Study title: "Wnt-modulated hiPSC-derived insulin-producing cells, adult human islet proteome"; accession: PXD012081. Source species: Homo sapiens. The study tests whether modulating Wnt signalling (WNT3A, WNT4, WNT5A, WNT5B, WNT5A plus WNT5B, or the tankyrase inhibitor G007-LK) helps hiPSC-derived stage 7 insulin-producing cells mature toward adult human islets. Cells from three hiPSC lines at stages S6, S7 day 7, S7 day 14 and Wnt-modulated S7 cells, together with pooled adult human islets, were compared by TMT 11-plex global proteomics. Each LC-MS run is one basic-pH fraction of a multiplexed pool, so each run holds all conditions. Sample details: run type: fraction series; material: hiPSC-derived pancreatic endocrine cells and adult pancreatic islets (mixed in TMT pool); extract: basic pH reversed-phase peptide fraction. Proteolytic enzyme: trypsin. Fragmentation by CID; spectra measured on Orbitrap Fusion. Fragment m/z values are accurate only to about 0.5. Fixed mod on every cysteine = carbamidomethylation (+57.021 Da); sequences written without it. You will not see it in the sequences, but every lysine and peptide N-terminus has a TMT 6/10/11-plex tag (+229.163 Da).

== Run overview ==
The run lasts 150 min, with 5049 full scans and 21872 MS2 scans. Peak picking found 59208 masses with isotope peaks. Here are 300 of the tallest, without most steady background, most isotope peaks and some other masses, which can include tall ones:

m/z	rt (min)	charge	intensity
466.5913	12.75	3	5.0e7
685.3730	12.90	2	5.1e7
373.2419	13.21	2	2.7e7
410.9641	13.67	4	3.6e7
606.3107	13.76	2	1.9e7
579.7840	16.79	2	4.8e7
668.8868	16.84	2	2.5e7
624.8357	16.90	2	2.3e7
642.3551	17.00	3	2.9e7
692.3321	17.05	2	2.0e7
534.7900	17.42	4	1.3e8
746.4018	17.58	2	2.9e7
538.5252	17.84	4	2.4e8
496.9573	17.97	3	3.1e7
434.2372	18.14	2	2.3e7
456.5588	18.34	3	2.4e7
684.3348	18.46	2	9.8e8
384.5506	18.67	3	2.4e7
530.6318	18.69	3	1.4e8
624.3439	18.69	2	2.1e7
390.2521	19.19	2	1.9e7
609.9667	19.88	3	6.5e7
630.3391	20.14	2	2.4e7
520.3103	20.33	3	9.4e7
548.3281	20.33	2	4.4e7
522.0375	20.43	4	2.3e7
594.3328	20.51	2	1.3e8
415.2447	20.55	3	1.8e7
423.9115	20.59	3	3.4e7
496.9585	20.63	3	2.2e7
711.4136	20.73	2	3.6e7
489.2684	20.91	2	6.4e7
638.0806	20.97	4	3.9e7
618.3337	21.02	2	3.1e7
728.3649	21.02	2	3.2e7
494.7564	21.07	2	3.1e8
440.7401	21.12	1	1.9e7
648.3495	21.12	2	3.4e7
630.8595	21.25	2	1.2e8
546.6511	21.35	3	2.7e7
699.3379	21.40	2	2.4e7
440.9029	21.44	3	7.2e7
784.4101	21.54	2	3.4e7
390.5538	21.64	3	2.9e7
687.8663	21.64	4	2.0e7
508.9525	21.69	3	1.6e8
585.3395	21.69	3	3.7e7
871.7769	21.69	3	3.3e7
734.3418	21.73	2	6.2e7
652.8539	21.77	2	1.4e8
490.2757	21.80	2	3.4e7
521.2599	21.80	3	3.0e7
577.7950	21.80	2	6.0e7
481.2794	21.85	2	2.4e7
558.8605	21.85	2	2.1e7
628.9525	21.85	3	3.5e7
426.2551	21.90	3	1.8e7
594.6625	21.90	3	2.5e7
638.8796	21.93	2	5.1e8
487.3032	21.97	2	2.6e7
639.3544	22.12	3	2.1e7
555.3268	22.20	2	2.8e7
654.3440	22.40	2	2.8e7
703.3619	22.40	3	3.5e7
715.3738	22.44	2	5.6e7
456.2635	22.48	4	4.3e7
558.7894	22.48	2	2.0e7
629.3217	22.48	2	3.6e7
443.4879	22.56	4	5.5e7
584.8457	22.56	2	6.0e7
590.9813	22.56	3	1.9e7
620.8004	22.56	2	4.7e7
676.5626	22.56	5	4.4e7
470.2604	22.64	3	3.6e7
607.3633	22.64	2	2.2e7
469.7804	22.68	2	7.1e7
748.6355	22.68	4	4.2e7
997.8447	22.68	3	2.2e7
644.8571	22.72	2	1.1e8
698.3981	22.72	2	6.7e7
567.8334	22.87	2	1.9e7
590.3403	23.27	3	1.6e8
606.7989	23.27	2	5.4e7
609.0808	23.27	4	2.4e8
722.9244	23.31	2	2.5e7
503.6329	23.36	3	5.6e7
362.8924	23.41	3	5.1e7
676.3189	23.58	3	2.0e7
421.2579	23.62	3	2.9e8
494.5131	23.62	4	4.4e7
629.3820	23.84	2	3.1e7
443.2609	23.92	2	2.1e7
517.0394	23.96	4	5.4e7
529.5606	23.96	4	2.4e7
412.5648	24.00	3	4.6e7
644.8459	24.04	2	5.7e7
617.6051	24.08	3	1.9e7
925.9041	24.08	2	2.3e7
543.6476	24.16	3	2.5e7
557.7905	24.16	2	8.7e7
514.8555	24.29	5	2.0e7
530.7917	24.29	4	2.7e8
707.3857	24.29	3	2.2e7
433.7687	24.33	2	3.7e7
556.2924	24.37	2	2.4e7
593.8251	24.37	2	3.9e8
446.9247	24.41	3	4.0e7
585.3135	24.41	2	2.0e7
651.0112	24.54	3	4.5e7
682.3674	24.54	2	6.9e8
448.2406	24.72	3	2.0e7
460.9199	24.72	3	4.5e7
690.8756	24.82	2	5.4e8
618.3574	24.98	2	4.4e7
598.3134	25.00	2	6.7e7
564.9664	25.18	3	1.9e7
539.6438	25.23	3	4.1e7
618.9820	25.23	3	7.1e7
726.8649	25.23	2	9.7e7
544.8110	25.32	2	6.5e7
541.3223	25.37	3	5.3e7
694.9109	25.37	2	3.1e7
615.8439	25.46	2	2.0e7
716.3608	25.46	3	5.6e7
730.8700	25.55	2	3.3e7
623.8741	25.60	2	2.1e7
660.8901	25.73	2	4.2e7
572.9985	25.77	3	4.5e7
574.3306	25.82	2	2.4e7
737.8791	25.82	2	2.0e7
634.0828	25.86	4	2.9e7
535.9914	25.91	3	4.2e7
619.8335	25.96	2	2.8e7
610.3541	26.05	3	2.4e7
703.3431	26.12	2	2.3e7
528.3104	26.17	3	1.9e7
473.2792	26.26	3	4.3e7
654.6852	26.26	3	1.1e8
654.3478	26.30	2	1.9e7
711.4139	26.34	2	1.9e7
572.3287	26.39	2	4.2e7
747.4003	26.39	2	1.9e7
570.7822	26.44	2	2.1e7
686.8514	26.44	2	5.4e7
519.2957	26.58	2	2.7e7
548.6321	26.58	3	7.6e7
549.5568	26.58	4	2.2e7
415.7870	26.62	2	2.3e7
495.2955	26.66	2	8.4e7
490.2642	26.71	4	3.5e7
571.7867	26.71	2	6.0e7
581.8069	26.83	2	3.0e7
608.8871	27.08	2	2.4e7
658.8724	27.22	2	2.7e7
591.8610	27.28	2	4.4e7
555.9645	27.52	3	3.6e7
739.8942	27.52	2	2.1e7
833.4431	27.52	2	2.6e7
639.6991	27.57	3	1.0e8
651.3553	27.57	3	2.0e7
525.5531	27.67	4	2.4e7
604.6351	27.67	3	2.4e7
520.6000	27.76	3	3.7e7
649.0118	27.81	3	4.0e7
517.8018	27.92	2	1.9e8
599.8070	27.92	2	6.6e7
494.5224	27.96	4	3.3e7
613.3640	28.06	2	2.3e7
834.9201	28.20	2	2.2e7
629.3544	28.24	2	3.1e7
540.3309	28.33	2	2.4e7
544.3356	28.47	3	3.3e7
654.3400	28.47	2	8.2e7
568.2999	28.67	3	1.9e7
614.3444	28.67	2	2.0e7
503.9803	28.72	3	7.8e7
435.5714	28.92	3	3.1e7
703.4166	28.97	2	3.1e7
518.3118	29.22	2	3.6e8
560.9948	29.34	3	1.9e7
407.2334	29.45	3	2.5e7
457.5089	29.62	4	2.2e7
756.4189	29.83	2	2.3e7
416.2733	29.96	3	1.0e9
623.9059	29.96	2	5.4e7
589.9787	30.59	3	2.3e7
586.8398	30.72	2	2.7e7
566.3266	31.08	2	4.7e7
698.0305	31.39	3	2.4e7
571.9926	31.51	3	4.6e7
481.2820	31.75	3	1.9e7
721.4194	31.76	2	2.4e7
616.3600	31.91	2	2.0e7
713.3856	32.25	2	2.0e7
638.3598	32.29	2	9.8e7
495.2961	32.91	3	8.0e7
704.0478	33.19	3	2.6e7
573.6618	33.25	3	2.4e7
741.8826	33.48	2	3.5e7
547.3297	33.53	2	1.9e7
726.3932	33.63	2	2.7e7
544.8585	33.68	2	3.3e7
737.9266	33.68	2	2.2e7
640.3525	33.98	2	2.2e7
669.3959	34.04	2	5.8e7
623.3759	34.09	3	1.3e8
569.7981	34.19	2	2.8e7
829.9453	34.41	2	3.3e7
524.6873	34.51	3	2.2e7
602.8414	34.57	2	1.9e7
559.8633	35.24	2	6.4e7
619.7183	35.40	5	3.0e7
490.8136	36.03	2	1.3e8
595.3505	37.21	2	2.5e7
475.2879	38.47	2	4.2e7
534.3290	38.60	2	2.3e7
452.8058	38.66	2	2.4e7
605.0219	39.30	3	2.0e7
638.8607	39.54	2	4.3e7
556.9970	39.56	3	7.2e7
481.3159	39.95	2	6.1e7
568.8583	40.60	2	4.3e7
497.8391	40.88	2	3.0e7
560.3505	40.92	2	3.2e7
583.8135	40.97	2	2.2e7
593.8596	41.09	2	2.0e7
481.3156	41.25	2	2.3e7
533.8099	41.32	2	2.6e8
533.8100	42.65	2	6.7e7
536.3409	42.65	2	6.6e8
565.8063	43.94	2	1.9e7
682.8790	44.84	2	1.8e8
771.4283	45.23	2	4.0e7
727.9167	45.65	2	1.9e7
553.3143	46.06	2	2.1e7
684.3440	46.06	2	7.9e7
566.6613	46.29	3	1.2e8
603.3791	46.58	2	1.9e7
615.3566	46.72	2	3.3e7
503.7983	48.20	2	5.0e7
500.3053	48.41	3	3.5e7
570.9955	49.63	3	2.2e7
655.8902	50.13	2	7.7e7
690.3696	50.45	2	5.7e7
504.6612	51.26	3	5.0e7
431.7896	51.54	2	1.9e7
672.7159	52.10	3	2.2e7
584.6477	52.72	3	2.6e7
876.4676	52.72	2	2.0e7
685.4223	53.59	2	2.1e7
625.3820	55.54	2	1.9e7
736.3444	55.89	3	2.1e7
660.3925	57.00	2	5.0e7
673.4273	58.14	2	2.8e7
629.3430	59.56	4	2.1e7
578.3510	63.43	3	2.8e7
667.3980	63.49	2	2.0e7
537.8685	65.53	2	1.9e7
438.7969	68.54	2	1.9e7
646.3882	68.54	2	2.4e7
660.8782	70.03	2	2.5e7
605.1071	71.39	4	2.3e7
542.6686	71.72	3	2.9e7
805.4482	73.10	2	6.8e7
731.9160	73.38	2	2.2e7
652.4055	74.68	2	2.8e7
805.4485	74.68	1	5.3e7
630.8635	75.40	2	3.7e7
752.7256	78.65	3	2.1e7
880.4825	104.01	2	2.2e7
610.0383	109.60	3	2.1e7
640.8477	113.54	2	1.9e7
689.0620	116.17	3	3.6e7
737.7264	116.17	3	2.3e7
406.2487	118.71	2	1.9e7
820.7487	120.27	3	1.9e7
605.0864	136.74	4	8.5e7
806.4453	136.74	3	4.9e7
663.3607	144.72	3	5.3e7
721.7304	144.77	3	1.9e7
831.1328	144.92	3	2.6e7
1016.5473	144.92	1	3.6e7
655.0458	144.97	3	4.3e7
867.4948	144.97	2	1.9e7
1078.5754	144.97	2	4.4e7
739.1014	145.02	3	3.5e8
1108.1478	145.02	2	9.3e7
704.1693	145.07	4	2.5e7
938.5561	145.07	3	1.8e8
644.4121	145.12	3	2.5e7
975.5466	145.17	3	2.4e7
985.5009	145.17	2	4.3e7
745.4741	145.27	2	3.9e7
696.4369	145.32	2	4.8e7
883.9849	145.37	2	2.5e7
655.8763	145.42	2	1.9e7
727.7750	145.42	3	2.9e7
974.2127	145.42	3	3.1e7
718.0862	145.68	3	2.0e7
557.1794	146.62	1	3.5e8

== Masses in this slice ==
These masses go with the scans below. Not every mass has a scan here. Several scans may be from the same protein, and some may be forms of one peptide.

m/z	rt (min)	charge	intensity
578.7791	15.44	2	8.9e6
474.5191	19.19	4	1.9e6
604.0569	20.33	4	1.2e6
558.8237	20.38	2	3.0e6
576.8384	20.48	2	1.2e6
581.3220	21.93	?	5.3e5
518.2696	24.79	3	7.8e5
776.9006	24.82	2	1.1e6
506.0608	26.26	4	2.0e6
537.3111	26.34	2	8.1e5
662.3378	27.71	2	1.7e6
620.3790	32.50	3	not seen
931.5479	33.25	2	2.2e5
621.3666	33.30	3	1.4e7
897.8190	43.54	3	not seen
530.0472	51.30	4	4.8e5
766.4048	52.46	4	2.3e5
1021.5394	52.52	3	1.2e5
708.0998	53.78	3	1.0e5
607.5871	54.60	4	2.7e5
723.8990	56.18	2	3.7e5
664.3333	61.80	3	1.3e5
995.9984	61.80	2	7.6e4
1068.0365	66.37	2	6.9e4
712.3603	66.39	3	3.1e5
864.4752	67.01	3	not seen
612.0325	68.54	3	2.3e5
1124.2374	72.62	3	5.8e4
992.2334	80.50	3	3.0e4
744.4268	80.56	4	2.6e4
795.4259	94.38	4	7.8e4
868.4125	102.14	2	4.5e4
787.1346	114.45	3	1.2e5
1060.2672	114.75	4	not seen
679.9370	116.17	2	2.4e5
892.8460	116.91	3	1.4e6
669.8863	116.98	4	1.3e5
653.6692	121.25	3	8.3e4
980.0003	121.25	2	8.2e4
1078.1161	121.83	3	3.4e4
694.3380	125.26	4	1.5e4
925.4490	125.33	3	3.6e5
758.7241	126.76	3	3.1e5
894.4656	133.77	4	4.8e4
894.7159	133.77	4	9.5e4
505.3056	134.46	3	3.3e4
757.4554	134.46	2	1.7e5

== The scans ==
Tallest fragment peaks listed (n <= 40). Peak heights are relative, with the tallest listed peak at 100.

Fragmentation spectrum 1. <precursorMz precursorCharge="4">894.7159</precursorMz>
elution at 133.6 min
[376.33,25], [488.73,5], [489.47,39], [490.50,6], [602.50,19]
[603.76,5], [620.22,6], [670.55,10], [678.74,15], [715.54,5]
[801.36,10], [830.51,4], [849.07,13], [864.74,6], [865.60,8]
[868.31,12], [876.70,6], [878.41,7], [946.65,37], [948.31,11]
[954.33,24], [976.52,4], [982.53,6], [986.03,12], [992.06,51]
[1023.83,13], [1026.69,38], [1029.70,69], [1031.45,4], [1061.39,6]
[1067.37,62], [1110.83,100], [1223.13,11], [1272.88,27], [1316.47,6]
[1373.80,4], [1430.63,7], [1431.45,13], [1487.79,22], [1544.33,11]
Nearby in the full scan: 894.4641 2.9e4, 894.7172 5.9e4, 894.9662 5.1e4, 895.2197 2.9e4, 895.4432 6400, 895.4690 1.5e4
Peak assignments: 376.33 y1 +K, 489.47 y2 +L, 602.50 y3 +L, 715.54 y4 +L, 830.51 y5 +D, 1031.45 y7 +SN, 678.74 y10²⁺ +PQV, 1061.39 y17²⁺, 620.22 b10²⁺, 670.55 b11²⁺ +T, 801.36 b14²⁺ +GGM[+15.9949], 946.65 b17²⁺ +GAY, 1026.69 b18²⁺ +C, 1110.83 b20²⁺ +PA, 1223.13 b22²⁺ +PQ, 1272.88 b23²⁺ +V, 1316.47 b24²⁺ +S, 1430.63 b26²⁺ +ND, 490.50 y2+i
Ranked matches: {"RLLEGDGGPNTGGM[+15.9949]GAYCPAPQVSNDLLLK via the M+1 peak": 0.60, "RLLEGDGGPN[+0.9840]TGGM[+15.9949]GAYCPAPQVSNDLLLK": 0.30}
The extra dalton could be deamidation or an isotope peak.
Protein: Trifunctional purine biosynthetic protein adenosine-3 (GART, P22102)

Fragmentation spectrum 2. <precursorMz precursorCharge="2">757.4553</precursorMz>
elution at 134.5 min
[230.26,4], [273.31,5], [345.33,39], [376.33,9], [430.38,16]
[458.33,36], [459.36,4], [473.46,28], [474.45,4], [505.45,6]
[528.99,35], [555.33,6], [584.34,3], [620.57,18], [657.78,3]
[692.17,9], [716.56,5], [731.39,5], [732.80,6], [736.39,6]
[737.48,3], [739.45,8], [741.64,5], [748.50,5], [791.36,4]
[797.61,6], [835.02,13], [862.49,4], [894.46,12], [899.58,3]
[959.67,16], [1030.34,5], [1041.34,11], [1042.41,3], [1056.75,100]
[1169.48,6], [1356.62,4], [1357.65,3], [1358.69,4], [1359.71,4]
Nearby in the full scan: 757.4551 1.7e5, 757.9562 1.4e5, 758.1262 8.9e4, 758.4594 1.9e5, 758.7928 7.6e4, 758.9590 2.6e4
Peak assignments: 376.33 y1 +K, 473.46 y2 +P, 620.57 y3 +F, 862.49 y5 +LE, 959.67 y6 +P, 1056.75 y7 +P, 528.99 y7²⁺, 345.33 b1 +D, 458.33 b2 +I, 555.33 b3 +P, 894.46 b6 +PLE, 1041.34 b7 +F, 731.39 y4-H2O, 430.38 a2, 459.36 b2+i, 474.45 y2+i, 1042.41 b7+i
Ranked matches: {"DIPPLEFPK": 0.99}
Protein: Nucleosome-remodeling factor subunit BPTF (BPTF, Q12830)

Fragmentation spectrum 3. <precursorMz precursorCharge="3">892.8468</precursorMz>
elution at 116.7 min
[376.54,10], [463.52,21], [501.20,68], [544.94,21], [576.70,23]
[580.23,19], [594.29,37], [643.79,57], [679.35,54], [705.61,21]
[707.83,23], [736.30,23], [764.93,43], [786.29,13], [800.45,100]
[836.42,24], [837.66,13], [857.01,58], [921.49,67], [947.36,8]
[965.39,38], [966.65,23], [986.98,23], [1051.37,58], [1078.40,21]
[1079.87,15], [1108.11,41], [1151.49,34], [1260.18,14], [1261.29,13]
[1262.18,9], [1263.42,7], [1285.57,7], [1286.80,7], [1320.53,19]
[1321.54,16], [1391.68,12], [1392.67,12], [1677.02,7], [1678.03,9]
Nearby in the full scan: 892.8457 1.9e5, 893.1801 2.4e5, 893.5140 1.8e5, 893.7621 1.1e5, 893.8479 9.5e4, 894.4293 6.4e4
Peak assignments: 463.52 y2 +SK, 705.61 y4 +EL, 836.42 y5 +M, 965.39 y6 +E, 1078.40 y7 +I, 1320.53 y11, 1391.68 y12 +A, 1677.02 y15 +SVV, 501.20 b5²⁺, 594.29 b7²⁺ +SV, 1285.57 b8 +V, 643.79 b8²⁺, 679.35 b9²⁺ +A, 707.83 b10²⁺ +G, 736.30 b11²⁺ +G, 764.93 b12²⁺ +G, 800.45 b13²⁺ +A, 921.49 b15²⁺ +IE, 986.98 b16²⁺ +M, 1051.37 b17²⁺ +E, 1108.11 b18²⁺ +L, 1151.49 b19²⁺ +S, 947.36 y6-H2O, 786.29 y14-H2O²⁺, 1321.54 y11+i, 1392.67 y12+i
Ranked matches: {"AIKNDSVVAGGGAIEMELSK": 0.99}
Protein: T-complex protein 1 subunit eta (CCT7, Q99832)

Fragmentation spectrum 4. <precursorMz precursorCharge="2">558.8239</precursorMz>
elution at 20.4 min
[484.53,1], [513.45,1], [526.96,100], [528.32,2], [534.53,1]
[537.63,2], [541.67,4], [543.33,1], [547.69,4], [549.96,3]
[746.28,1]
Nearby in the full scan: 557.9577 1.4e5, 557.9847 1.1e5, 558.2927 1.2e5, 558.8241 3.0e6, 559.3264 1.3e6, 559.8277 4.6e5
Peak assignments: 549.96 prec-H2O²⁺
Ranked matches: {"M[+15.9949]QIGAPVR": 0.60}
Protein: Polypeptide N-acetylgalactosaminyltransferase 3 (GALNT3, Q14435), if the peptide is right

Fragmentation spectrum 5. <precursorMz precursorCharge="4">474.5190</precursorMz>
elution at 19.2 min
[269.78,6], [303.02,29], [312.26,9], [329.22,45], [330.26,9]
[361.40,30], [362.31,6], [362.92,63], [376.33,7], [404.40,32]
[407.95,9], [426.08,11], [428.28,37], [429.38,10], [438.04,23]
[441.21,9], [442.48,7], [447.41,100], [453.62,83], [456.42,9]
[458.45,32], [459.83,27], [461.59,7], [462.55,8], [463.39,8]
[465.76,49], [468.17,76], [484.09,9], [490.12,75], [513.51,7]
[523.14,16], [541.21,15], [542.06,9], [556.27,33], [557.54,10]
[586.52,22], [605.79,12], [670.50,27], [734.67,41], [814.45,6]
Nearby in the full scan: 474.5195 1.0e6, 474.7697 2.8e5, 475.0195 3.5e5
Peak assignments: 329.22 y3 +GPR, 428.28 y4 +V, 556.27 y5 +Q, 814.45 y7 +EE, 407.95 y7²⁺, 586.52 y10²⁺ +PLM[+15.9949], 362.92 b2²⁺ +KH, 468.17 b4²⁺ +PL, 605.79 b6²⁺ +M[+15.9949]E, 404.40 b6³⁺, 670.50 b7²⁺ +E, 447.41 b7³⁺, 734.67 b8²⁺ +Q, 490.12 b8³⁺, 523.14 b9³⁺ +V, 312.26 y3-NH3, 429.38 y4+i
Ranked matches: {"KHPLM[+15.9949]EEQVGPR": 0.99}
Protein: Semaphorin-4C (SEMA4C, Q9C0C4)

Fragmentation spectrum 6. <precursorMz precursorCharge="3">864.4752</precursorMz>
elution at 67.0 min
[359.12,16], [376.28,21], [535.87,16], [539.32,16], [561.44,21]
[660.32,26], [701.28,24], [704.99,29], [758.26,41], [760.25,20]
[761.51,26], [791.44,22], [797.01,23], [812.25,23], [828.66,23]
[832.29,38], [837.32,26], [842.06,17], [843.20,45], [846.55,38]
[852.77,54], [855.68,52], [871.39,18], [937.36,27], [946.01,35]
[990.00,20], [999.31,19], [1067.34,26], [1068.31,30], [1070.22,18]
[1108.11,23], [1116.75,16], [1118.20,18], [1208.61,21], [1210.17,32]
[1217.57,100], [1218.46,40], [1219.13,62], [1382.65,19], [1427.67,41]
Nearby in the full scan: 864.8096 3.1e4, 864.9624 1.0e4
Peak assignments: 376.28 y1 +K, 704.99 y8²⁺, 761.51 y9²⁺ +L, 797.01 y10²⁺ +A, 946.01 y13²⁺ +GIQ, 1067.34 y15²⁺ +NE, 359.12 b1 +E, 701.28 b4 +VNE, 758.26 b5 +G, 871.39 b6 +I, 999.31 b7 +Q, 535.87 b8²⁺ +A
Ranked matches: {"EVNEGIQALSNSEEEKK": 0.99}
Protein: Formin-binding protein 4 (FNBP4, Q8N3X1)

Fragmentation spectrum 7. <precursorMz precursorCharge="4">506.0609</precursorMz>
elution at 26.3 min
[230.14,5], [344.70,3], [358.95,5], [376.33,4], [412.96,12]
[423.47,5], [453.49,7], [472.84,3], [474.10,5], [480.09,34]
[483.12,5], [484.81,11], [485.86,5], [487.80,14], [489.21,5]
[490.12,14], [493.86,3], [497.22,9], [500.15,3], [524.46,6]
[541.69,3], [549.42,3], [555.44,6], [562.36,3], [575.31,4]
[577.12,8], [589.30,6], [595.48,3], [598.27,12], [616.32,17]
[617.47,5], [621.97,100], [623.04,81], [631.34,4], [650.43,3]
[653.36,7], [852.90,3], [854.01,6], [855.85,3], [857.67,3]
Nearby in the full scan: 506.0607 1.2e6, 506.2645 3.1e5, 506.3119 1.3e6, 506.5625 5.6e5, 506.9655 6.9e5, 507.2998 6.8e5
Peak assignments: 376.33 y1 +K, 562.36 y2 +W, 524.46 y4²⁺ +QK, 653.36 y6²⁺ +EE, 487.80 b4²⁺
Ranked matches: {"KEEEQKWK": 0.90}
Protein: DNA topoisomerase 1 (TOP1, P11387)

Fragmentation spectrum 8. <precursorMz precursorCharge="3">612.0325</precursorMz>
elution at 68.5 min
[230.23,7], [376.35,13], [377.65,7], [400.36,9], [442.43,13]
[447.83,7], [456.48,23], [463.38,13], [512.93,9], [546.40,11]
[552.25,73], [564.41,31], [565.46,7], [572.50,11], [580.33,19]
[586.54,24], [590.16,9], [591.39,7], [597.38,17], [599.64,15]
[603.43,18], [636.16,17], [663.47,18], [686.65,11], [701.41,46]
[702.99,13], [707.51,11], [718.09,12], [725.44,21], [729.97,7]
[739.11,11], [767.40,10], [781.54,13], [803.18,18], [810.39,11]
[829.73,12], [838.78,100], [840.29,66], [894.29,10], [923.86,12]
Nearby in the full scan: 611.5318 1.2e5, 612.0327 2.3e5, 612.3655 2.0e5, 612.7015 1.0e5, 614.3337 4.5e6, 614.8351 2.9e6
Peak assignments: 376.35 y1 +K, 463.38 y2 +S, 564.41 y3 +T, 663.47 y4 +V, 718.09 y10²⁺, 767.40 y11²⁺ +V, 400.36 b2 +AV, 456.48 b6²⁺, 512.93 b7²⁺ +L, 586.54 b8²⁺ +F, 636.16 b9²⁺ +V, 686.65 b10²⁺ +T, 729.97 b11²⁺ +S, 546.40 y3-H2O, 565.46 y3+i
Ranked matches: {"AVPREELFVTSK": 0.99}
Protein: Aldo-keto reductase family 1 member A1 (AKR1A1, P14550)

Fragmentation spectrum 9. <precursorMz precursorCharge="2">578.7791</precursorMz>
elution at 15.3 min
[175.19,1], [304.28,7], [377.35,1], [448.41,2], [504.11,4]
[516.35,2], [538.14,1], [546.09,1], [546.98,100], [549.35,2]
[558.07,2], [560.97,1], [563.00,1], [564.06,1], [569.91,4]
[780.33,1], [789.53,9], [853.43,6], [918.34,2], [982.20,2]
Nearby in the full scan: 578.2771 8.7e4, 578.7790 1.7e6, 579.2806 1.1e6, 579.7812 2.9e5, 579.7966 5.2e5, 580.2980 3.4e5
Peak assignments: 175.19 y1 +R, 304.28 y2 +E, 377.35 b1 +F, 853.43 b5, 569.91 prec-H2O²⁺
Ranked matches: {"FAEM[+15.9949]EER": 0.90}
Protein: Chromodomain-helicase-DNA-binding protein 4 (CHD4, Q14839)

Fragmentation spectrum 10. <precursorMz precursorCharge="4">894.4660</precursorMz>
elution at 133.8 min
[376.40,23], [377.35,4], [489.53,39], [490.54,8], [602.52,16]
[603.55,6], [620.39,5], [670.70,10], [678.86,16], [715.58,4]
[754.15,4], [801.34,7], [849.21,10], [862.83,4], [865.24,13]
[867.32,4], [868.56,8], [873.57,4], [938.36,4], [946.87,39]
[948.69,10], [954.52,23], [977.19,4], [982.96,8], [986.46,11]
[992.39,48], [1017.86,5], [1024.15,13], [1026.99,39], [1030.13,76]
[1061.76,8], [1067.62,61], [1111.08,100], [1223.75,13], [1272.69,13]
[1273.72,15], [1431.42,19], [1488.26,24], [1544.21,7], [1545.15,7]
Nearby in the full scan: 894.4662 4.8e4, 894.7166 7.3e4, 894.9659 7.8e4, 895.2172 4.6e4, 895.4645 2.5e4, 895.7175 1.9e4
Peak assignments: 376.40 y1 +K, 489.53 y2 +L, 602.52 y3 +L, 715.58 y4 +L, 678.86 y10²⁺, 1061.76 y17²⁺, 670.70 b11²⁺, 801.34 b14²⁺ +GGM[+15.9949], 865.24 b16²⁺ +GA, 946.87 b17²⁺ +Y, 1272.69 b23²⁺, 1544.21 b28²⁺, 377.35 y1+i, 490.54 y2+i, 603.55 y3+i
Ranked matches: {"RLLEGDGGPNTGGM[+15.9949]GAYCPAPQVSNDLLLK": 0.90}
Protein: Trifunctional purine biosynthetic protein adenosine-3 (GART, P22102)

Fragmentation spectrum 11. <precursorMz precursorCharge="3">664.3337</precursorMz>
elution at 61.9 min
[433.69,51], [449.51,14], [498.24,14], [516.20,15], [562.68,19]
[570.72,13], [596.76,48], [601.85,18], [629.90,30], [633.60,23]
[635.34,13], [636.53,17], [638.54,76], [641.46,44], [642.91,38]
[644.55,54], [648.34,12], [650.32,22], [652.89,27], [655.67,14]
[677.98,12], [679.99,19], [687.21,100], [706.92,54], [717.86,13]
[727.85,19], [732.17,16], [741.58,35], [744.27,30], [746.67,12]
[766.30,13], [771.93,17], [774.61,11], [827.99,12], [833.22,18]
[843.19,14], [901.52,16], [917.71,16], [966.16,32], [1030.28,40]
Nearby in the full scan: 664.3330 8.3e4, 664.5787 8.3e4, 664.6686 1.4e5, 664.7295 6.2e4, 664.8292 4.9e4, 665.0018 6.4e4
Peak assignments: 449.51 y3 +NCR, 633.60 y5 +AI, 641.46 b4, 901.52 b6 +PY, 516.20 b7²⁺ +E, 679.99 b10²⁺ +LNT, 771.93 b12²⁺ +AI
Ranked matches: {"DAPQPYELNTAINCR": 0.90}
Protein: 7SK snRNA methylphosphate capping enzyme (MEPCE, Q7L2J0)

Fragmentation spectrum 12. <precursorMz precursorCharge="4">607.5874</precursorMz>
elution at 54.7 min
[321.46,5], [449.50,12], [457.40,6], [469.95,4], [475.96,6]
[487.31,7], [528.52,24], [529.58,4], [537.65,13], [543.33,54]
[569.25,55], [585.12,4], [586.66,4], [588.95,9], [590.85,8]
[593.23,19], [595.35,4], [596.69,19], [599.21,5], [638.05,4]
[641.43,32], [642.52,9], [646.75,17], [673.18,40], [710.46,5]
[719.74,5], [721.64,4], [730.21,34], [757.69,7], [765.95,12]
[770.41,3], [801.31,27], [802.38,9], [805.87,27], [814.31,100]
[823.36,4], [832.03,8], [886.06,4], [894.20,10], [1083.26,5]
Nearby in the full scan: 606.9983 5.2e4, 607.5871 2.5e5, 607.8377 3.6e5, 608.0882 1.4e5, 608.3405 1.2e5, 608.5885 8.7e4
Peak assignments: 770.41 y7, 569.25 y10²⁺ +PLR, 673.18 y12²⁺ +HA, 730.21 y13²⁺ +N, 814.31 y15²⁺ +PA, 543.33 y15³⁺, 457.40 b2 +NL, 528.52 b3 +A, 801.31 b5 +LC, 646.75 b10²⁺, 595.35 y11-H2O²⁺, 596.69 y16³⁺ or b14³⁺, 641.43 y6 or b4, 894.20 y16²⁺ or b14²⁺, 529.58 b3+i, 802.38 b5+i
Ranked matches: {"NLALCPANHAPLREQGAIPR": 0.99}
Protein: Catenin beta-1 (CTNNB1, P35222)

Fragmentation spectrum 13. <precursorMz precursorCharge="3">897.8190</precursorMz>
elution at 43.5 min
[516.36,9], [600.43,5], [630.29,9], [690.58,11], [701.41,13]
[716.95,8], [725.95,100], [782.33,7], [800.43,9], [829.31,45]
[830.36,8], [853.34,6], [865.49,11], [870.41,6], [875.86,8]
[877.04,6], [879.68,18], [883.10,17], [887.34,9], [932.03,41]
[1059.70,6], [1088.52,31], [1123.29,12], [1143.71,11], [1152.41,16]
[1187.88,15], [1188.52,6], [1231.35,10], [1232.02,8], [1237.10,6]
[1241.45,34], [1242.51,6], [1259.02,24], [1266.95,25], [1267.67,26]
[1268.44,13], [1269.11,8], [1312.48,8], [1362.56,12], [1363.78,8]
Peak assignments: 887.34 y8, 690.58 y13²⁺, 725.95 y14²⁺ +A, 932.03 y18²⁺, 1187.88 y24²⁺, 516.36 b3 +SAQ, 630.29 b5 +GG, 701.41 b6 +A, 829.31 b7 +Q, 1241.45 b11, 1312.48 b12 +A, 1259.02 b24²⁺, 600.43 y5-H2O, 870.41 y8-NH3, 716.95 y14-H2O²⁺, 1088.52 y22²⁺ or b21²⁺, 1152.41 b22²⁺ or y23²⁺, 830.36 b7+i, 1242.51 b11+i
Ranked matches: {"SAQGGAQPSVEAPAAPRPTATQLTR": 0.99}
Protein: Mitochondrial glutamate carrier 1 (SLC25A22, Q9H936)

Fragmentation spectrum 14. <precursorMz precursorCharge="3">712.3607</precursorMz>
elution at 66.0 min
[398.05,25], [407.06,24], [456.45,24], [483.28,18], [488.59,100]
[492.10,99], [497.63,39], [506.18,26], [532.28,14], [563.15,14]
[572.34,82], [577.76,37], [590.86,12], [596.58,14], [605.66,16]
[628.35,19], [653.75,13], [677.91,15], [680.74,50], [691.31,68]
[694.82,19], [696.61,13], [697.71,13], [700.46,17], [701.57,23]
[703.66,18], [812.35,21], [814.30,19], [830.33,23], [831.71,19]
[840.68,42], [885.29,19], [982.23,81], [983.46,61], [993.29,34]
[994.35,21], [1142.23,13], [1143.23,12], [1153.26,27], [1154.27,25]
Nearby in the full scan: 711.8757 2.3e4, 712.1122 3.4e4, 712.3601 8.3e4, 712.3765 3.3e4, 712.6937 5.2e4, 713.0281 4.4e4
Peak assignments: 700.46 y6, 814.30 y7 +N, 885.29 y8 +A, 982.23 y9 +P, 492.10 y9²⁺, 1142.23 y10 +C, 653.75 y11²⁺ +Y, 703.66 y12²⁺ +T, 628.35 b4, 830.33 b6 +TT, 993.29 b7 +Y, 1153.26 b8 +C, 577.76 b8²⁺, 840.68 b13²⁺, 694.82 y12-H2O²⁺, 398.05 b2-H2O, 812.35 b6-H2O, 994.35 b7+i
Ranked matches: {"GEVITTYCPANN[+0.9840]EPIAR": 0.85, "GEVITTYCPAN[+0.9840]NEPIAR": 0.10}
Too few site-determining ions to place the modification firmly.
Protein: Alpha-aminoadipic semialdehyde dehydrogenase (ALDH7A1, P49419)

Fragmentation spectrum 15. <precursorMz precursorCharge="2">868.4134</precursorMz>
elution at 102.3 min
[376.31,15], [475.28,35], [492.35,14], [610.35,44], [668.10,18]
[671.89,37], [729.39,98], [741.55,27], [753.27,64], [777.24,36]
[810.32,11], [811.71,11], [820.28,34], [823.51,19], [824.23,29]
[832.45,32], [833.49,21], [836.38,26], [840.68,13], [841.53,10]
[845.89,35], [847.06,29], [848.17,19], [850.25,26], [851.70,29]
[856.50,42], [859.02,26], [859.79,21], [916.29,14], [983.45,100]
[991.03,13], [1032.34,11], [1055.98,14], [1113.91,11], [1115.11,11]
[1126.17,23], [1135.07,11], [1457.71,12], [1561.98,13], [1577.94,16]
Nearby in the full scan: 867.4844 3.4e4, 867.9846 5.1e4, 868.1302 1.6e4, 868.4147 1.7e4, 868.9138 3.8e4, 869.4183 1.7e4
Peak assignments: 753.27 y6, 916.29 y7 +Y, 610.35 b4, 820.28 b6 +PL, 983.45 b7 +Y, 671.89 b10²⁺ +PFN[+0.9840], 1457.71 b11 +D, 729.39 b11²⁺
Ranked matches: {"DAGHPLYPFN[+0.9840]DPY": 0.70}
Protein: Aldo-keto reductase family 1 member A1 (AKR1A1, P14550), if the peptide is right

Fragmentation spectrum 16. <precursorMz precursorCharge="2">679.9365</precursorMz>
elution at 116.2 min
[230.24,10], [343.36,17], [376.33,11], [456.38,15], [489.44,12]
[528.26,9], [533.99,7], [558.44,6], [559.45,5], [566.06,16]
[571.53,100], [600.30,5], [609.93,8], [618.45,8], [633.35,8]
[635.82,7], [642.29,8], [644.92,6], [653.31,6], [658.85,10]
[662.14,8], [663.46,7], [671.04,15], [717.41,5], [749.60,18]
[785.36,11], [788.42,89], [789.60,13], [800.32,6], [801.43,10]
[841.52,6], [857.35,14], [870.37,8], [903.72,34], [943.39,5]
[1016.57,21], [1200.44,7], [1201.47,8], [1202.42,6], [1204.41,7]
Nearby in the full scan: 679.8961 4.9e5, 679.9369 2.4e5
Peak assignments: 376.33 y1 +K, 489.44 y2 +L, 618.45 y3 +E, 717.41 y4 +V, 788.42 y5 +A, 903.72 y6 +N[+0.9840], 1016.57 y7 +I, 343.36 b1 +L, 456.38 b2 +I, 571.53 b3 +N[+0.9840], 642.29 b4 +A, 870.37 b6 +VE, 600.30 y3-H2O, 671.04 prec-H2O²⁺, 789.60 y5+i
Ranked matches: {"LIN[+0.9840]AVELK": 0.99}
Protein: Methionine--tRNA ligase, cytoplasmic (MARS1, P56192)

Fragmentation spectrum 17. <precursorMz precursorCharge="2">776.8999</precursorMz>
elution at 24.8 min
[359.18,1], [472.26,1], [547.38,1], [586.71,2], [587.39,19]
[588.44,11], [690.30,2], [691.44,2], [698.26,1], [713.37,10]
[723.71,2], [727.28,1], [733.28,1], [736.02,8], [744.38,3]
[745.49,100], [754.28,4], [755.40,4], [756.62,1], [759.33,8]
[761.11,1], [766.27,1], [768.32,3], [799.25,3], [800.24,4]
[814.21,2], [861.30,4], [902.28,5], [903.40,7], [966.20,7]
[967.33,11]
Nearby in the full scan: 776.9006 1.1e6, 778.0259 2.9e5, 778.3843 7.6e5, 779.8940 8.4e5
Peak assignments: 754.28 y5, 966.20 y7 +PD, 587.39 b3 +ELD, 799.25 b5 +PD
Ranked matches: {"ELDPDSSM[+15.9949]GK": 0.90}
Protein: Bargin (BARGIN, Q6ZT62) (or a close relative)

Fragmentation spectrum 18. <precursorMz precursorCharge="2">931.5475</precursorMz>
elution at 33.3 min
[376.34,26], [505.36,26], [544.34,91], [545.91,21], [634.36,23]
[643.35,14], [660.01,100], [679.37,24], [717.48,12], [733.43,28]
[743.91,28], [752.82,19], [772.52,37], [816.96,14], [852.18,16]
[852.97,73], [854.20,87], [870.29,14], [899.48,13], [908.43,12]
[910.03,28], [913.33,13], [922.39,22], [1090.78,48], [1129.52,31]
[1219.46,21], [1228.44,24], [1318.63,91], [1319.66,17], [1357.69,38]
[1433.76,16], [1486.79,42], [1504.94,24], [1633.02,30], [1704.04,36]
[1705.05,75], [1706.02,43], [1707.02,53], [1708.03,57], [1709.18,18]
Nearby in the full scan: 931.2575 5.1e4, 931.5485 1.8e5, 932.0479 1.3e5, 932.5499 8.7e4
Peak assignments: 376.34 y1 +K, 505.36 y2 +E, 634.36 y3 +E, 733.43 y4 +V, 1090.78 y5 +K, 545.91 y5²⁺, 1219.46 y6 +E, 1318.63 y7 +V, 660.01 y7²⁺, 1433.76 y8 +D, 717.48 y8²⁺, 1504.94 y9 +A, 752.82 y9²⁺, 544.34 b4, 643.35 b5 +V, 772.52 b6 +E, 1129.52 b7 +K, 1357.69 b9 +VE, 679.37 b9²⁺, 1486.79 b10 +E, 743.91 b10²⁺ or y9-H2O²⁺, 922.39 prec-H2O²⁺, 1319.66 y7+i
Ranked matches: {"GAADVEKVEEK": 0.99}
Protein: Chromodomain-helicase-DNA-binding protein 4 (CHD4, Q14839)

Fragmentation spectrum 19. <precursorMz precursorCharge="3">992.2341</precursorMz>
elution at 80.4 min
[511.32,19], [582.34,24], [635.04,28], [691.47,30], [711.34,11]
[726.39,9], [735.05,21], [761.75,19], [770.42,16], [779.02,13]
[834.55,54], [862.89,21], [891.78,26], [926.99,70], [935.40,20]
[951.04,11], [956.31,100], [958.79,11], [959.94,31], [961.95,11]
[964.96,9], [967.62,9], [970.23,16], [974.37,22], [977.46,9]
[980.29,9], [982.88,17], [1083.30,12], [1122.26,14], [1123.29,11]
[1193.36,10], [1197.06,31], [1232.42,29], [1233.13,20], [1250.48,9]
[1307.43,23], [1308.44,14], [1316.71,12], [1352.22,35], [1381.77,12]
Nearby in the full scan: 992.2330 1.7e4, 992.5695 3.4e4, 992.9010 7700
Peak assignments: 511.32 y5, 582.34 y6 +A, 711.34 y7 +E, 1122.26 y11, 1193.36 y12 +A, 1250.48 y13 +G, 1307.43 y14 +G, 635.04 b8²⁺, 1381.77 b9 +L, 691.47 b9²⁺, 735.05 b10²⁺ +S, 770.42 b11²⁺ +A, 834.55 b12²⁺ +Q, 862.89 b13²⁺ +G, 891.78 b14²⁺ +G, 926.99 b15²⁺ +A, 1083.30 b18²⁺ +QPS, 1197.06 b20²⁺ +VE, 1233.13 b21²⁺ +A, 1316.71 b23²⁺ +PA, 1352.22 b24²⁺ +A, 977.46 y10-NH3, 1123.29 y11+i, 1308.44 y14+i
Ranked matches: {"KILAAQGQLSAQGGAQPSVEAPAAPR": 0.99}
Protein: Mitochondrial glutamate carrier 1 (SLC25A22, Q9H936)

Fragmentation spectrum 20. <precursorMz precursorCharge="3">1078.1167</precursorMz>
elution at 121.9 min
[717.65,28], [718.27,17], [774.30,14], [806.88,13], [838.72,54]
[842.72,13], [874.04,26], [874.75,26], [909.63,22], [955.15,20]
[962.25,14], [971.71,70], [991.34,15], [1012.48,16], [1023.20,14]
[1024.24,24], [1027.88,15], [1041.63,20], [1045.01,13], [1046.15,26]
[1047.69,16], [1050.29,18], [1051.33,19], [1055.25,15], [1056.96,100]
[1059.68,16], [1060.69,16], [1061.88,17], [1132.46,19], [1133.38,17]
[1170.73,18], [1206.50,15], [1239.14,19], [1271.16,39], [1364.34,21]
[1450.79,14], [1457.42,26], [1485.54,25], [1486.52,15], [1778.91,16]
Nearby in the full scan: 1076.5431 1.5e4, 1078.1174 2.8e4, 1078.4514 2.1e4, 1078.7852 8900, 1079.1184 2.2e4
Peak assignments: 1485.54 y13, 718.27 b10²⁺, 774.30 b11²⁺ +L, 838.72 b12²⁺ +E, 874.75 b13²⁺ +A, 991.34 b15²⁺ +PH, 1206.50 b19²⁺, 1271.16 b20²⁺ +E, 1364.34 b22²⁺ +GE, 1457.42 b24²⁺ +GE, 971.71 b24³⁺, 1061.88 y19-H2O²⁺, 1486.52 y13+i
Ranked matches: {"DMM[+15.9949]ANFHLNDLEAPHEDDAEGEGEWD": 0.50, "DM[+15.9949]MANFHLNDLEAPHEDDAEGEGEWD": 0.40}
Too few site-determining ions to place the modification firmly.
Protein: Ribosome quality control complex subunit TCF25 (TCF25, Q9BQ70)

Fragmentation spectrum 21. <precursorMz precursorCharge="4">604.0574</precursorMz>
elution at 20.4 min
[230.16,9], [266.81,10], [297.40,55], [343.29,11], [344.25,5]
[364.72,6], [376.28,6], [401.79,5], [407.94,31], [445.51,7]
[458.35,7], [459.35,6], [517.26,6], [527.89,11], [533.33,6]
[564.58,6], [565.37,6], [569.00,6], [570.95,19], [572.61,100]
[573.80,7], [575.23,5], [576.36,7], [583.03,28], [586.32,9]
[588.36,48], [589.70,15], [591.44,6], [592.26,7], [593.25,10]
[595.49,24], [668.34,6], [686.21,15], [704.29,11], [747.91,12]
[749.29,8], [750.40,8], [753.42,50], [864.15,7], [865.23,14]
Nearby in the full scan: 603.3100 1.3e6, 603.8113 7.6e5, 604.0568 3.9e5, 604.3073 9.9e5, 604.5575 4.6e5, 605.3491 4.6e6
Peak assignments: 376.28 y1 +K, 266.81 y2²⁺ +R, 445.51 y3²⁺ +K, 527.89 y9³⁺, 570.95 y10³⁺ +E, 458.35 b2 +NN, 704.29 b4 +MD, 588.36 b8-H2O²⁺
Ranked matches: {"NNMDENMDESDKRK": 0.99}
Protein: Nucleosome-remodeling factor subunit BPTF (BPTF, Q12830)

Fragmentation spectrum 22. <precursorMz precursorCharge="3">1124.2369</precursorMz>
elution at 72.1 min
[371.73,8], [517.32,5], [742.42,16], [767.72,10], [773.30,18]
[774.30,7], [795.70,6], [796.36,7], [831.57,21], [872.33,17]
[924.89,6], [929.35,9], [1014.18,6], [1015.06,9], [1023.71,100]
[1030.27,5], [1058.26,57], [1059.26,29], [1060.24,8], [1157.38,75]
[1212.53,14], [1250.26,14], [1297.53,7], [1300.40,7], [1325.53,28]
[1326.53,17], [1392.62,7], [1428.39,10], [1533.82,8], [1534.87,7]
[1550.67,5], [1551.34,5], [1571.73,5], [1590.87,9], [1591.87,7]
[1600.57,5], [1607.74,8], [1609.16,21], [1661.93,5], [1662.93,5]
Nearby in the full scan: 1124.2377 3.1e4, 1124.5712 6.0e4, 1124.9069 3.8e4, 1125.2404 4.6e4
Peak assignments: 742.42 y4, 371.73 y4²⁺, 767.72 y12²⁺, 1590.87 y13 +G, 796.36 y13²⁺, 1661.93 y14 +A, 831.57 y14²⁺, 924.89 y16²⁺ +GE, 1023.71 y18²⁺ +PT, 1157.38 y21²⁺ +PGI, 1250.26 y23²⁺ +GE, 1392.62 y26²⁺ +GQV, 517.32 b3 +GTE, 773.30 b6 +AGQ, 872.33 b7 +V, 929.35 b8 +G, 1058.26 b9 +E, 1212.53 b11 +PG, 1325.53 b12 +I, 1550.67 b28²⁺, 1297.53 a12, 1533.82 y12 or y29-H2O²⁺, 774.30 b6+i, 1059.26 b9+i, 1326.53 b12+i, 1591.87 y13+i, 1662.93 y14+i
Ranked matches: {"GTEAGQVGEPGIPTGEAGPSCSSASDKLPR": 0.90}
Protein: Protein phosphatase 1G (PPM1G, O15355)

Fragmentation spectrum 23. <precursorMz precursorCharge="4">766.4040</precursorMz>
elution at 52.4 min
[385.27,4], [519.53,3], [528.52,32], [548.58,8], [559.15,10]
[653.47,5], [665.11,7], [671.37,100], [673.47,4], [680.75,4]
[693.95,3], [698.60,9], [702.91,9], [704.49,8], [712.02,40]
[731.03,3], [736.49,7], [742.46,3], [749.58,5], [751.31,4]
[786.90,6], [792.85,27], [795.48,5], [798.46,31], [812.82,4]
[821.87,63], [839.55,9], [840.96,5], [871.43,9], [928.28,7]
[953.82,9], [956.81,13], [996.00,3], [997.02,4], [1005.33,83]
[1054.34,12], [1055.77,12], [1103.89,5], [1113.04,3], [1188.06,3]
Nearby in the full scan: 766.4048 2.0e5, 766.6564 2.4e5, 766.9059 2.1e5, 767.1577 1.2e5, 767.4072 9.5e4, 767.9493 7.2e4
Peak assignments: 749.58 y9²⁺, 792.85 y10²⁺ +S, 821.87 y11²⁺ +G, 871.43 y12²⁺ +V, 928.28 y13²⁺ +N, 956.81 y14²⁺ +G, 1005.33 y15²⁺ +P, 1055.77 y16²⁺ +T, 798.46 y19³⁺ +PAN, 671.37 b5, 839.55 b7 +PA, 953.82 b8 +N, 1054.34 b9 +T, 996.00 y15-H2O²⁺, 731.03 b14-H2O²⁺
Ranked matches: {"GATVLPANTPGNVGSGKDQCCSGK": 0.90}
Protein: Oxysterol-binding protein 1 (OSBP, P22059)

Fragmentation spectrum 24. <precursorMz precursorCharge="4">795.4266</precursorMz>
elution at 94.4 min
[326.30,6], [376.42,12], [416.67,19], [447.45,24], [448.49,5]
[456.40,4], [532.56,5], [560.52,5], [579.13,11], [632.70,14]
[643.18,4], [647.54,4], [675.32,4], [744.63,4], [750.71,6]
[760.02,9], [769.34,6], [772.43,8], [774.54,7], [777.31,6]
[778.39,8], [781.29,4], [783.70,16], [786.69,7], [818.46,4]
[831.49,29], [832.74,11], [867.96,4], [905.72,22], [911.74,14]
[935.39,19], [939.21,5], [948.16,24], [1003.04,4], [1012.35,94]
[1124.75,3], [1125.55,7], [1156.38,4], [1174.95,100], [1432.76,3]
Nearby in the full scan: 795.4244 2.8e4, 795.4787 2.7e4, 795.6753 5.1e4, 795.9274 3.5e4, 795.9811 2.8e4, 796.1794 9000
Peak assignments: 376.42 y1 +K, 447.45 y2 +A, 560.52 y3 +L, 647.54 y4 +S, 831.49 y6 +PS, 416.67 y6²⁺, 579.13 y9²⁺ +PEV, 643.18 y10²⁺ +Q, 948.16 b12²⁺, 1012.35 b13²⁺ +Q, 1174.95 b16²⁺ +PEV, 939.21 b12-H2O²⁺, 1003.04 b13-H2O²⁺, 448.49 y2+i
Ranked matches: {"SNEVFQESEEEKQPEVPSSLAK": 0.90}
Protein: Protein Niban 1 (NIBAN1, Q9BZQ8)

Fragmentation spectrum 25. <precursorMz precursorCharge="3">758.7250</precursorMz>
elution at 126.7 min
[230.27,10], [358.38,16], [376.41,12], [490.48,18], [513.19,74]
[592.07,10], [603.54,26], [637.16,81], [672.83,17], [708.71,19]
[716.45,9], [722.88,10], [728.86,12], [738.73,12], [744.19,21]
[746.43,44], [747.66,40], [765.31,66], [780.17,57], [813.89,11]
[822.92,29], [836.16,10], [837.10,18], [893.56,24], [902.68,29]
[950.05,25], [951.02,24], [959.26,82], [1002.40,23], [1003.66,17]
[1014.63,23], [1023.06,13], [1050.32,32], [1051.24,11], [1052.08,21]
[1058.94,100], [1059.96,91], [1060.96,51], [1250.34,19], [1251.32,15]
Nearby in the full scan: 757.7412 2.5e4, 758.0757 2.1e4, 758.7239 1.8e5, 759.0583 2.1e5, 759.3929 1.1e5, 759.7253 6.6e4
Peak assignments: 376.41 y1 +K, 490.48 y2 +N, 603.54 y3 +L, 716.45 y4 +I, 765.31 y12²⁺, 902.68 y14²⁺ +CD, 959.26 y15²⁺ +L, 746.43 b4, 637.16 b9²⁺, 722.88 b11²⁺ +AT, 780.17 b12²⁺ +N, 358.38 b1 or y1-H2O, 950.05 b15²⁺ or y15-H2O²⁺
Ranked matches: {"QLCDNAGFDATNILNK with a sodium ion in place of a proton (+21.982 Da) (unlocalised)": 0.90}
Protein: T-complex protein 1 subunit eta (CCT7, Q99832)

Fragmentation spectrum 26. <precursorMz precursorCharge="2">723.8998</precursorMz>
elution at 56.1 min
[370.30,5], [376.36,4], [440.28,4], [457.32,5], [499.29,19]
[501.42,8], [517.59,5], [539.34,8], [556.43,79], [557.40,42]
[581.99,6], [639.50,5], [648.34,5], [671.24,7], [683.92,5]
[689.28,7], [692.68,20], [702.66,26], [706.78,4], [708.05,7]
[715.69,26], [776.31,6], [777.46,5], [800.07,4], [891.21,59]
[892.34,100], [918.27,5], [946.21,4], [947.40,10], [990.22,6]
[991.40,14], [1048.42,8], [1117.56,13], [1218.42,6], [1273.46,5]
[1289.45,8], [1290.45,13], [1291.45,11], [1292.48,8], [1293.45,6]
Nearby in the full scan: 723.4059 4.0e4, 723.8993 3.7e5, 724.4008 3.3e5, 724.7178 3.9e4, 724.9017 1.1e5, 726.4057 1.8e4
Peak assignments: 457.32 y4, 556.43 y5 +V, 671.24 y6 +D, 946.21 y8 +FQ, 501.42 b3 +TGL, 648.34 b4 +F, 776.31 b5 +Q, 891.21 b6 +D, 539.34 y5-NH3, 370.30 b2-H2O, 715.69 prec-NH3²⁺
Ranked matches: {"TGLFQDVGPQR": 0.99}
Protein: Adhesion G-protein coupled receptor G6 (ADGRG6, Q86SQ4)

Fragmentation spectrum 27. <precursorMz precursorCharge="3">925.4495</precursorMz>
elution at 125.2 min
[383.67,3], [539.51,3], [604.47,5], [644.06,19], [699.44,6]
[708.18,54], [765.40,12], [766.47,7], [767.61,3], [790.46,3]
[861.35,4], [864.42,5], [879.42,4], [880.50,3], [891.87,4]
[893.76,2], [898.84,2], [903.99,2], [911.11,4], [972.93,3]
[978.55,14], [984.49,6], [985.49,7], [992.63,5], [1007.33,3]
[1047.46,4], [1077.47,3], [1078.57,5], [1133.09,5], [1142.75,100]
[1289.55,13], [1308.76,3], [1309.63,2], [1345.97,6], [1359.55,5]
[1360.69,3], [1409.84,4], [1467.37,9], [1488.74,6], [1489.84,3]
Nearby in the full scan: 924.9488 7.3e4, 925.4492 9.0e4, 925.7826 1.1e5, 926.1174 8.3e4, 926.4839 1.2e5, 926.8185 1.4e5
Peak assignments: 604.47 y5, 790.46 y6 +W, 861.35 y7 +A, 1047.46 y8 +W, 1359.55 y12, 1488.74 y13 +E, 644.06 b10²⁺, 708.18 b11²⁺ +E, 864.42 b15²⁺, 1078.57 y19-H2O²⁺, 699.44 b11-H2O²⁺, 985.49 a7, 1360.69 y12+i, 1489.84 y13+i
Ranked matches: {"GASRPWEGTDEPGSAWAWPGFQR": 0.90}
Protein: Torsin-3A (TOR3A, Q9H497)

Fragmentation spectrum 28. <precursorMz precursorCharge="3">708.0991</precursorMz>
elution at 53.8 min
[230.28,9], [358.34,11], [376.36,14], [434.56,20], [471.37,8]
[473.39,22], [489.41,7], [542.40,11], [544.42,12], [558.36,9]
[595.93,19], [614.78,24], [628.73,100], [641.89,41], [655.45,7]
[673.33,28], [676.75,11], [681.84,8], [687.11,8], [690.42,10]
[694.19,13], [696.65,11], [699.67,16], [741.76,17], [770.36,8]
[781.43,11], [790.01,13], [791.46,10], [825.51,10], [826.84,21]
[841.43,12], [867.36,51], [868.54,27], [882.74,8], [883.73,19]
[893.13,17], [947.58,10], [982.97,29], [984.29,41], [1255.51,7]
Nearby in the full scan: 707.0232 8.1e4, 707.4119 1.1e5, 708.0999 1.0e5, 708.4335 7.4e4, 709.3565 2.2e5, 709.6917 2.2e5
Peak assignments: 376.36 y1 +K, 473.39 y2 +P, 544.42 y3 +A, 673.33 y4 +E, 770.36 y5 +P, 867.36 y6 +P, 434.56 y6²⁺, 641.89 y8²⁺ +GK, 741.76 y10²⁺ +AE, 791.46 y11²⁺ +V, 826.84 y12²⁺ +A, 471.37 b2 +QL, 542.40 b3 +A, 841.43 b6 +VAE, 628.73 b8²⁺ +GK, 790.01 b11²⁺ +PPE, 825.51 b12²⁺ +A, 655.45 y4-H2O, 358.34 b1 or y1-H2O, 868.54 y6+i
Ranked matches: {"QLAVAEGKPPEAPK": 0.99}
Protein: Methionine--tRNA ligase, cytoplasmic (MARS1, P56192)

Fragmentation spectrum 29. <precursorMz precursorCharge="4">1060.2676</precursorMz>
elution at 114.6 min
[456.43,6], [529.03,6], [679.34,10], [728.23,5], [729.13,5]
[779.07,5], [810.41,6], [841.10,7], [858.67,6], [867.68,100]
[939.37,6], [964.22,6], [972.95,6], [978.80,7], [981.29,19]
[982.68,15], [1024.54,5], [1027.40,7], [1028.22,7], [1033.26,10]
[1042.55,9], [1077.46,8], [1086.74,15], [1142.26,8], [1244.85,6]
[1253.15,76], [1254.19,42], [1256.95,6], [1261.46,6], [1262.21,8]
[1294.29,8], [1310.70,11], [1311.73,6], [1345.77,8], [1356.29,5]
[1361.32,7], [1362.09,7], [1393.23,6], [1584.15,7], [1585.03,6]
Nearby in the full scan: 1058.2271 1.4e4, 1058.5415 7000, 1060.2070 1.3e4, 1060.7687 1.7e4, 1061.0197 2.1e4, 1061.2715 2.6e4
Peak assignments: 456.43 y4, 981.29 y9, 1253.15 y23²⁺, 679.34 b10²⁺, 867.68 b13²⁺ +VYN[+0.9840], 1086.74 b27³⁺
Ranked matches: {"ELGLREENEGVYN[+0.9840]GSWGGRGEVITTYCPANNEPIAR": 0.80}
Protein: Alpha-aminoadipic semialdehyde dehydrogenase (ALDH7A1, P49419), if the peptide is right

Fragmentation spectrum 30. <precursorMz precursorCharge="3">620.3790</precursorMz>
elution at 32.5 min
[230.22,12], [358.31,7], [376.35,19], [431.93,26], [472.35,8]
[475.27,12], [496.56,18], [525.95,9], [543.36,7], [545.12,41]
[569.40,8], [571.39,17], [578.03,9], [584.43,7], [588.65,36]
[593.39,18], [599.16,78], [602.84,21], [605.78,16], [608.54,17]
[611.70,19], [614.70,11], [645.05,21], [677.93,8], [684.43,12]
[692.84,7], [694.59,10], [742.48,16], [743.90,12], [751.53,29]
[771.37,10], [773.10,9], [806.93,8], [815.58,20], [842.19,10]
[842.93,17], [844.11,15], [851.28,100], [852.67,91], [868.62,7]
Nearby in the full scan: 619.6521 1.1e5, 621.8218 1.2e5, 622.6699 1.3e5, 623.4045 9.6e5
Peak assignments: 376.35 y1 +K, 431.93 y3²⁺ +KE, 496.56 y4²⁺ +E, 545.12 y5²⁺ +P, 588.65 y6²⁺ +S, 645.05 y7²⁺ +L, 694.59 y8²⁺ +V, 751.53 y9²⁺ +N, 472.35 b2 +QN, 571.39 b3 +V, 684.43 b4 +L, 771.37 b5 +S, 868.62 b6 +P, 677.93 b8²⁺ +EK, 543.36 a3, 742.48 b9²⁺ or y9-H2O²⁺, 614.70 prec-H2O³⁺
Ranked matches: {"QNVLSPEKEK": 0.99}
Protein: Peroxisomal ATPase PEX1 (PEX1, O43933)

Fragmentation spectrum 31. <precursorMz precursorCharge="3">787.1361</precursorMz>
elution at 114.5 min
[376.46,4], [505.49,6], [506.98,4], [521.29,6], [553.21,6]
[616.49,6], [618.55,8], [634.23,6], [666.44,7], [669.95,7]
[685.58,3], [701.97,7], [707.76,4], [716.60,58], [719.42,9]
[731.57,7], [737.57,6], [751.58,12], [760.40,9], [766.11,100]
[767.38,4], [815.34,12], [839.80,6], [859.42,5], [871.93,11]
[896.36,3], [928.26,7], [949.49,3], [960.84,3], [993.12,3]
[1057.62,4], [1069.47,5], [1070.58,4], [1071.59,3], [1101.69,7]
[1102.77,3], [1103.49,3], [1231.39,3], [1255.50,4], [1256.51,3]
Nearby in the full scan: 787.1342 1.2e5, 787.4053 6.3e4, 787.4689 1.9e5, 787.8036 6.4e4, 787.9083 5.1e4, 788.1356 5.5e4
Peak assignments: 376.46 y1 +K, 505.49 y2 +E, 618.55 y3 +I, 731.57 y4 +L, 634.23 b3 +EM[+15.9949]Q, 815.34 b10²⁺, 871.93 b11²⁺ +L
Ranked matches: {"EM[+15.9949]QKLPEAVQLIEK": 0.99}
Protein: Gamma-soluble NSF attachment protein (NAPG, Q99747)

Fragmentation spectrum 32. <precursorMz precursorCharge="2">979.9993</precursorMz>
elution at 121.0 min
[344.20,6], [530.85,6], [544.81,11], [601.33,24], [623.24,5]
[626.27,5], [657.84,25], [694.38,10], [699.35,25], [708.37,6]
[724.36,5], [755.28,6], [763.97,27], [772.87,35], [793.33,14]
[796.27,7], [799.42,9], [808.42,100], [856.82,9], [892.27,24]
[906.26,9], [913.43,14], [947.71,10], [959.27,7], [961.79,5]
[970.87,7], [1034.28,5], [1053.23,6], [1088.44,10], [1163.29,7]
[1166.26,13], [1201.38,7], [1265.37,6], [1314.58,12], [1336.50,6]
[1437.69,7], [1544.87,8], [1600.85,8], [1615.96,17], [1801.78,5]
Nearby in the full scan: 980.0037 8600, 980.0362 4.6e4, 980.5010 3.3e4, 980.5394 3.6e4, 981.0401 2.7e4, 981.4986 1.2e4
Peak assignments: 796.27 y6, 1053.23 y8 +QE, 1166.26 y9 +L, 1265.37 y10 +V, 1336.50 y11 +A, 1437.69 y12 +T, 1600.85 y13 +Y, 623.24 b3 +EYT, 694.38 b4 +A, 793.33 b5 +V, 906.26 b6 +L, 1034.28 b7 +Q, 1163.29 b8 +E, 970.87 prec-H2O²⁺
Ranked matches: {"EYTAVLQEYSELER": 0.99}
Protein: Cerebellar degeneration-related protein 2-like (CDR2L, Q86X02)

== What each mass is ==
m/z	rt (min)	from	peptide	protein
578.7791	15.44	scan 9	FAEM[+15.9949]EER	CHD4
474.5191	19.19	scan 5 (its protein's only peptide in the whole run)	KHPLM[+15.9949]EEQVGPR	SEMA4C (rests on one peptide)
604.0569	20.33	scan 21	NNMDENMDESDKRK	BPTF
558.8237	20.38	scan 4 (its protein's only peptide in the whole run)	M[+15.9949]QIGAPVR (uncertain)	GALNT3, if the peptide is right (rests on one peptide)
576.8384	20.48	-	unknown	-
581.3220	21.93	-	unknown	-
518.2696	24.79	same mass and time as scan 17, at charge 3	ELDPDSSM[+15.9949]GK	BARGIN (or a close relative)
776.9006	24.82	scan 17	ELDPDSSM[+15.9949]GK	BARGIN (or a close relative)
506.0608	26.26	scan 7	KEEEQKWK	TOP1
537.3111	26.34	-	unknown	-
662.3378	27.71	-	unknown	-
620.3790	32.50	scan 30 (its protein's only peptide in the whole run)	QNVLSPEKEK	PEX1 (rests on one peptide)
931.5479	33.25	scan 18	GAADVEKVEEK	CHD4
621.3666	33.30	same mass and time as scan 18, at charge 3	GAADVEKVEEK	CHD4
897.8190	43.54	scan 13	SAQGGAQPSVEAPAAPRPTATQLTR	SLC25A22
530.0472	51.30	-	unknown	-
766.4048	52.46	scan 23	GATVLPANTPGNVGSGKDQCCSGK	OSBP
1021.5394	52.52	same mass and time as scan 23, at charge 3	GATVLPANTPGNVGSGKDQCCSGK	OSBP
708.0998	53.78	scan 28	QLAVAEGKPPEAPK	MARS1
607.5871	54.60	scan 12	NLALCPANHAPLREQGAIPR	CTNNB1
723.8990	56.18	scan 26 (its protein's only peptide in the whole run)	TGLFQDVGPQR	ADGRG6 (rests on one peptide)
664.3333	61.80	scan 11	DAPQPYELNTAINCR	MEPCE
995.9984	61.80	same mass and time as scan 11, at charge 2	DAPQPYELNTAINCR	MEPCE
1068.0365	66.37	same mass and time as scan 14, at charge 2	GEVITTYCPANN[+0.9840]EPIAR (site uncertain)	ALDH7A1
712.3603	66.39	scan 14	GEVITTYCPANN[+0.9840]EPIAR (site uncertain)	ALDH7A1
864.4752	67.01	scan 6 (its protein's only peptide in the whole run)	EVNEGIQALSNSEEEKK	FNBP4 (rests on one peptide)
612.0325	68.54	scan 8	AVPREELFVTSK	AKR1A1
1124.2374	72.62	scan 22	GTEAGQVGEPGIPTGEAGPSCSSASDKLPR	PPM1G
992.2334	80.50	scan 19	KILAAQGQLSAQGGAQPSVEAPAAPR	SLC25A22
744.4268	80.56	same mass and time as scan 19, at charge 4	KILAAQGQLSAQGGAQPSVEAPAAPR	SLC25A22
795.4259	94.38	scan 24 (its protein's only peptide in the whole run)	SNEVFQESEEEKQPEVPSSLAK	NIBAN1 (rests on one peptide)
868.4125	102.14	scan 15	DAGHPLYPFN[+0.9840]DPY (uncertain)	AKR1A1, if the peptide is right
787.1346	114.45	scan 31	EM[+15.9949]QKLPEAVQLIEK	NAPG
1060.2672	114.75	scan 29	ELGLREENEGVYN[+0.9840]GSWGGRGEVITTYCPANNEPIAR (uncertain)	ALDH7A1, if the peptide is right
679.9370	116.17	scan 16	LIN[+0.9840]AVELK	MARS1
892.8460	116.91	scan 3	AIKNDSVVAGGGAIEMELSK	CCT7
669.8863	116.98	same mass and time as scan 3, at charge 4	AIKNDSVVAGGGAIEMELSK	CCT7
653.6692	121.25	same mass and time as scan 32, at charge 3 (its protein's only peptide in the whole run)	EYTAVLQEYSELER	CDR2L (rests on one peptide)
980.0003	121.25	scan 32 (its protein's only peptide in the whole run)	EYTAVLQEYSELER	CDR2L (rests on one peptide)
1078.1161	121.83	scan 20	DMM[+15.9949]ANFHLNDLEAPHEDDAEGEGEWD (site uncertain)	TCF25
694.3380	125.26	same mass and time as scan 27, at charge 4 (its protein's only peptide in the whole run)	GASRPWEGTDEPGSAWAWPGFQR	TOR3A (rests on one peptide)
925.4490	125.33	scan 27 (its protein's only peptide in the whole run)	GASRPWEGTDEPGSAWAWPGFQR	TOR3A (rests on one peptide)
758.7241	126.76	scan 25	QLCDNAGFDATNILNK with a sodium ion in place of a proton (+21.982 Da) (unlocalised)	CCT7
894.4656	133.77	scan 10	RLLEGDGGPNTGGM[+15.9949]GAYCPAPQVSNDLLLK	GART
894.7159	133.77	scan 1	RLLEGDGGPNTGGM[+15.9949]GAYCPAPQVSNDLLLK via the M+1 peak (uncertain)	GART
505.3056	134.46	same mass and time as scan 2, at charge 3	DIPPLEFPK	BPTF
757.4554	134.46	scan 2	DIPPLEFPK	BPTF

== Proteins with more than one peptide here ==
- Scans 2 and 21: 2 peptides of Nucleosome-remodeling factor subunit BPTF (BPTF, Q12830). These scans cover residues 223-231 and 1066-1079 of its 3046 residues.
- Scans 3 and 25: 2 peptides of T-complex protein 1 subunit eta (CCT7, Q99832). These scans cover residues 399-418 and 448-463 of its 543 residues.
- Scans 9 and 18: 2 peptides of Chromodomain-helicase-DNA-binding protein 4 (CHD4, Q14839). These scans cover residues 605-611 and 1637-1647 of its 1912 residues.
- Scans 13 and 19: 2 peptides of Mitochondrial glutamate carrier 1 (SLC25A22, Q9H936). These scans cover residues 142-175 of its 323 residues.
- Scans 16 and 28: 2 peptides of Methionine--tRNA ligase, cytoplasmic (MARS1, P56192). These scans cover residues 424-431 and 882-895 of its 900 residues.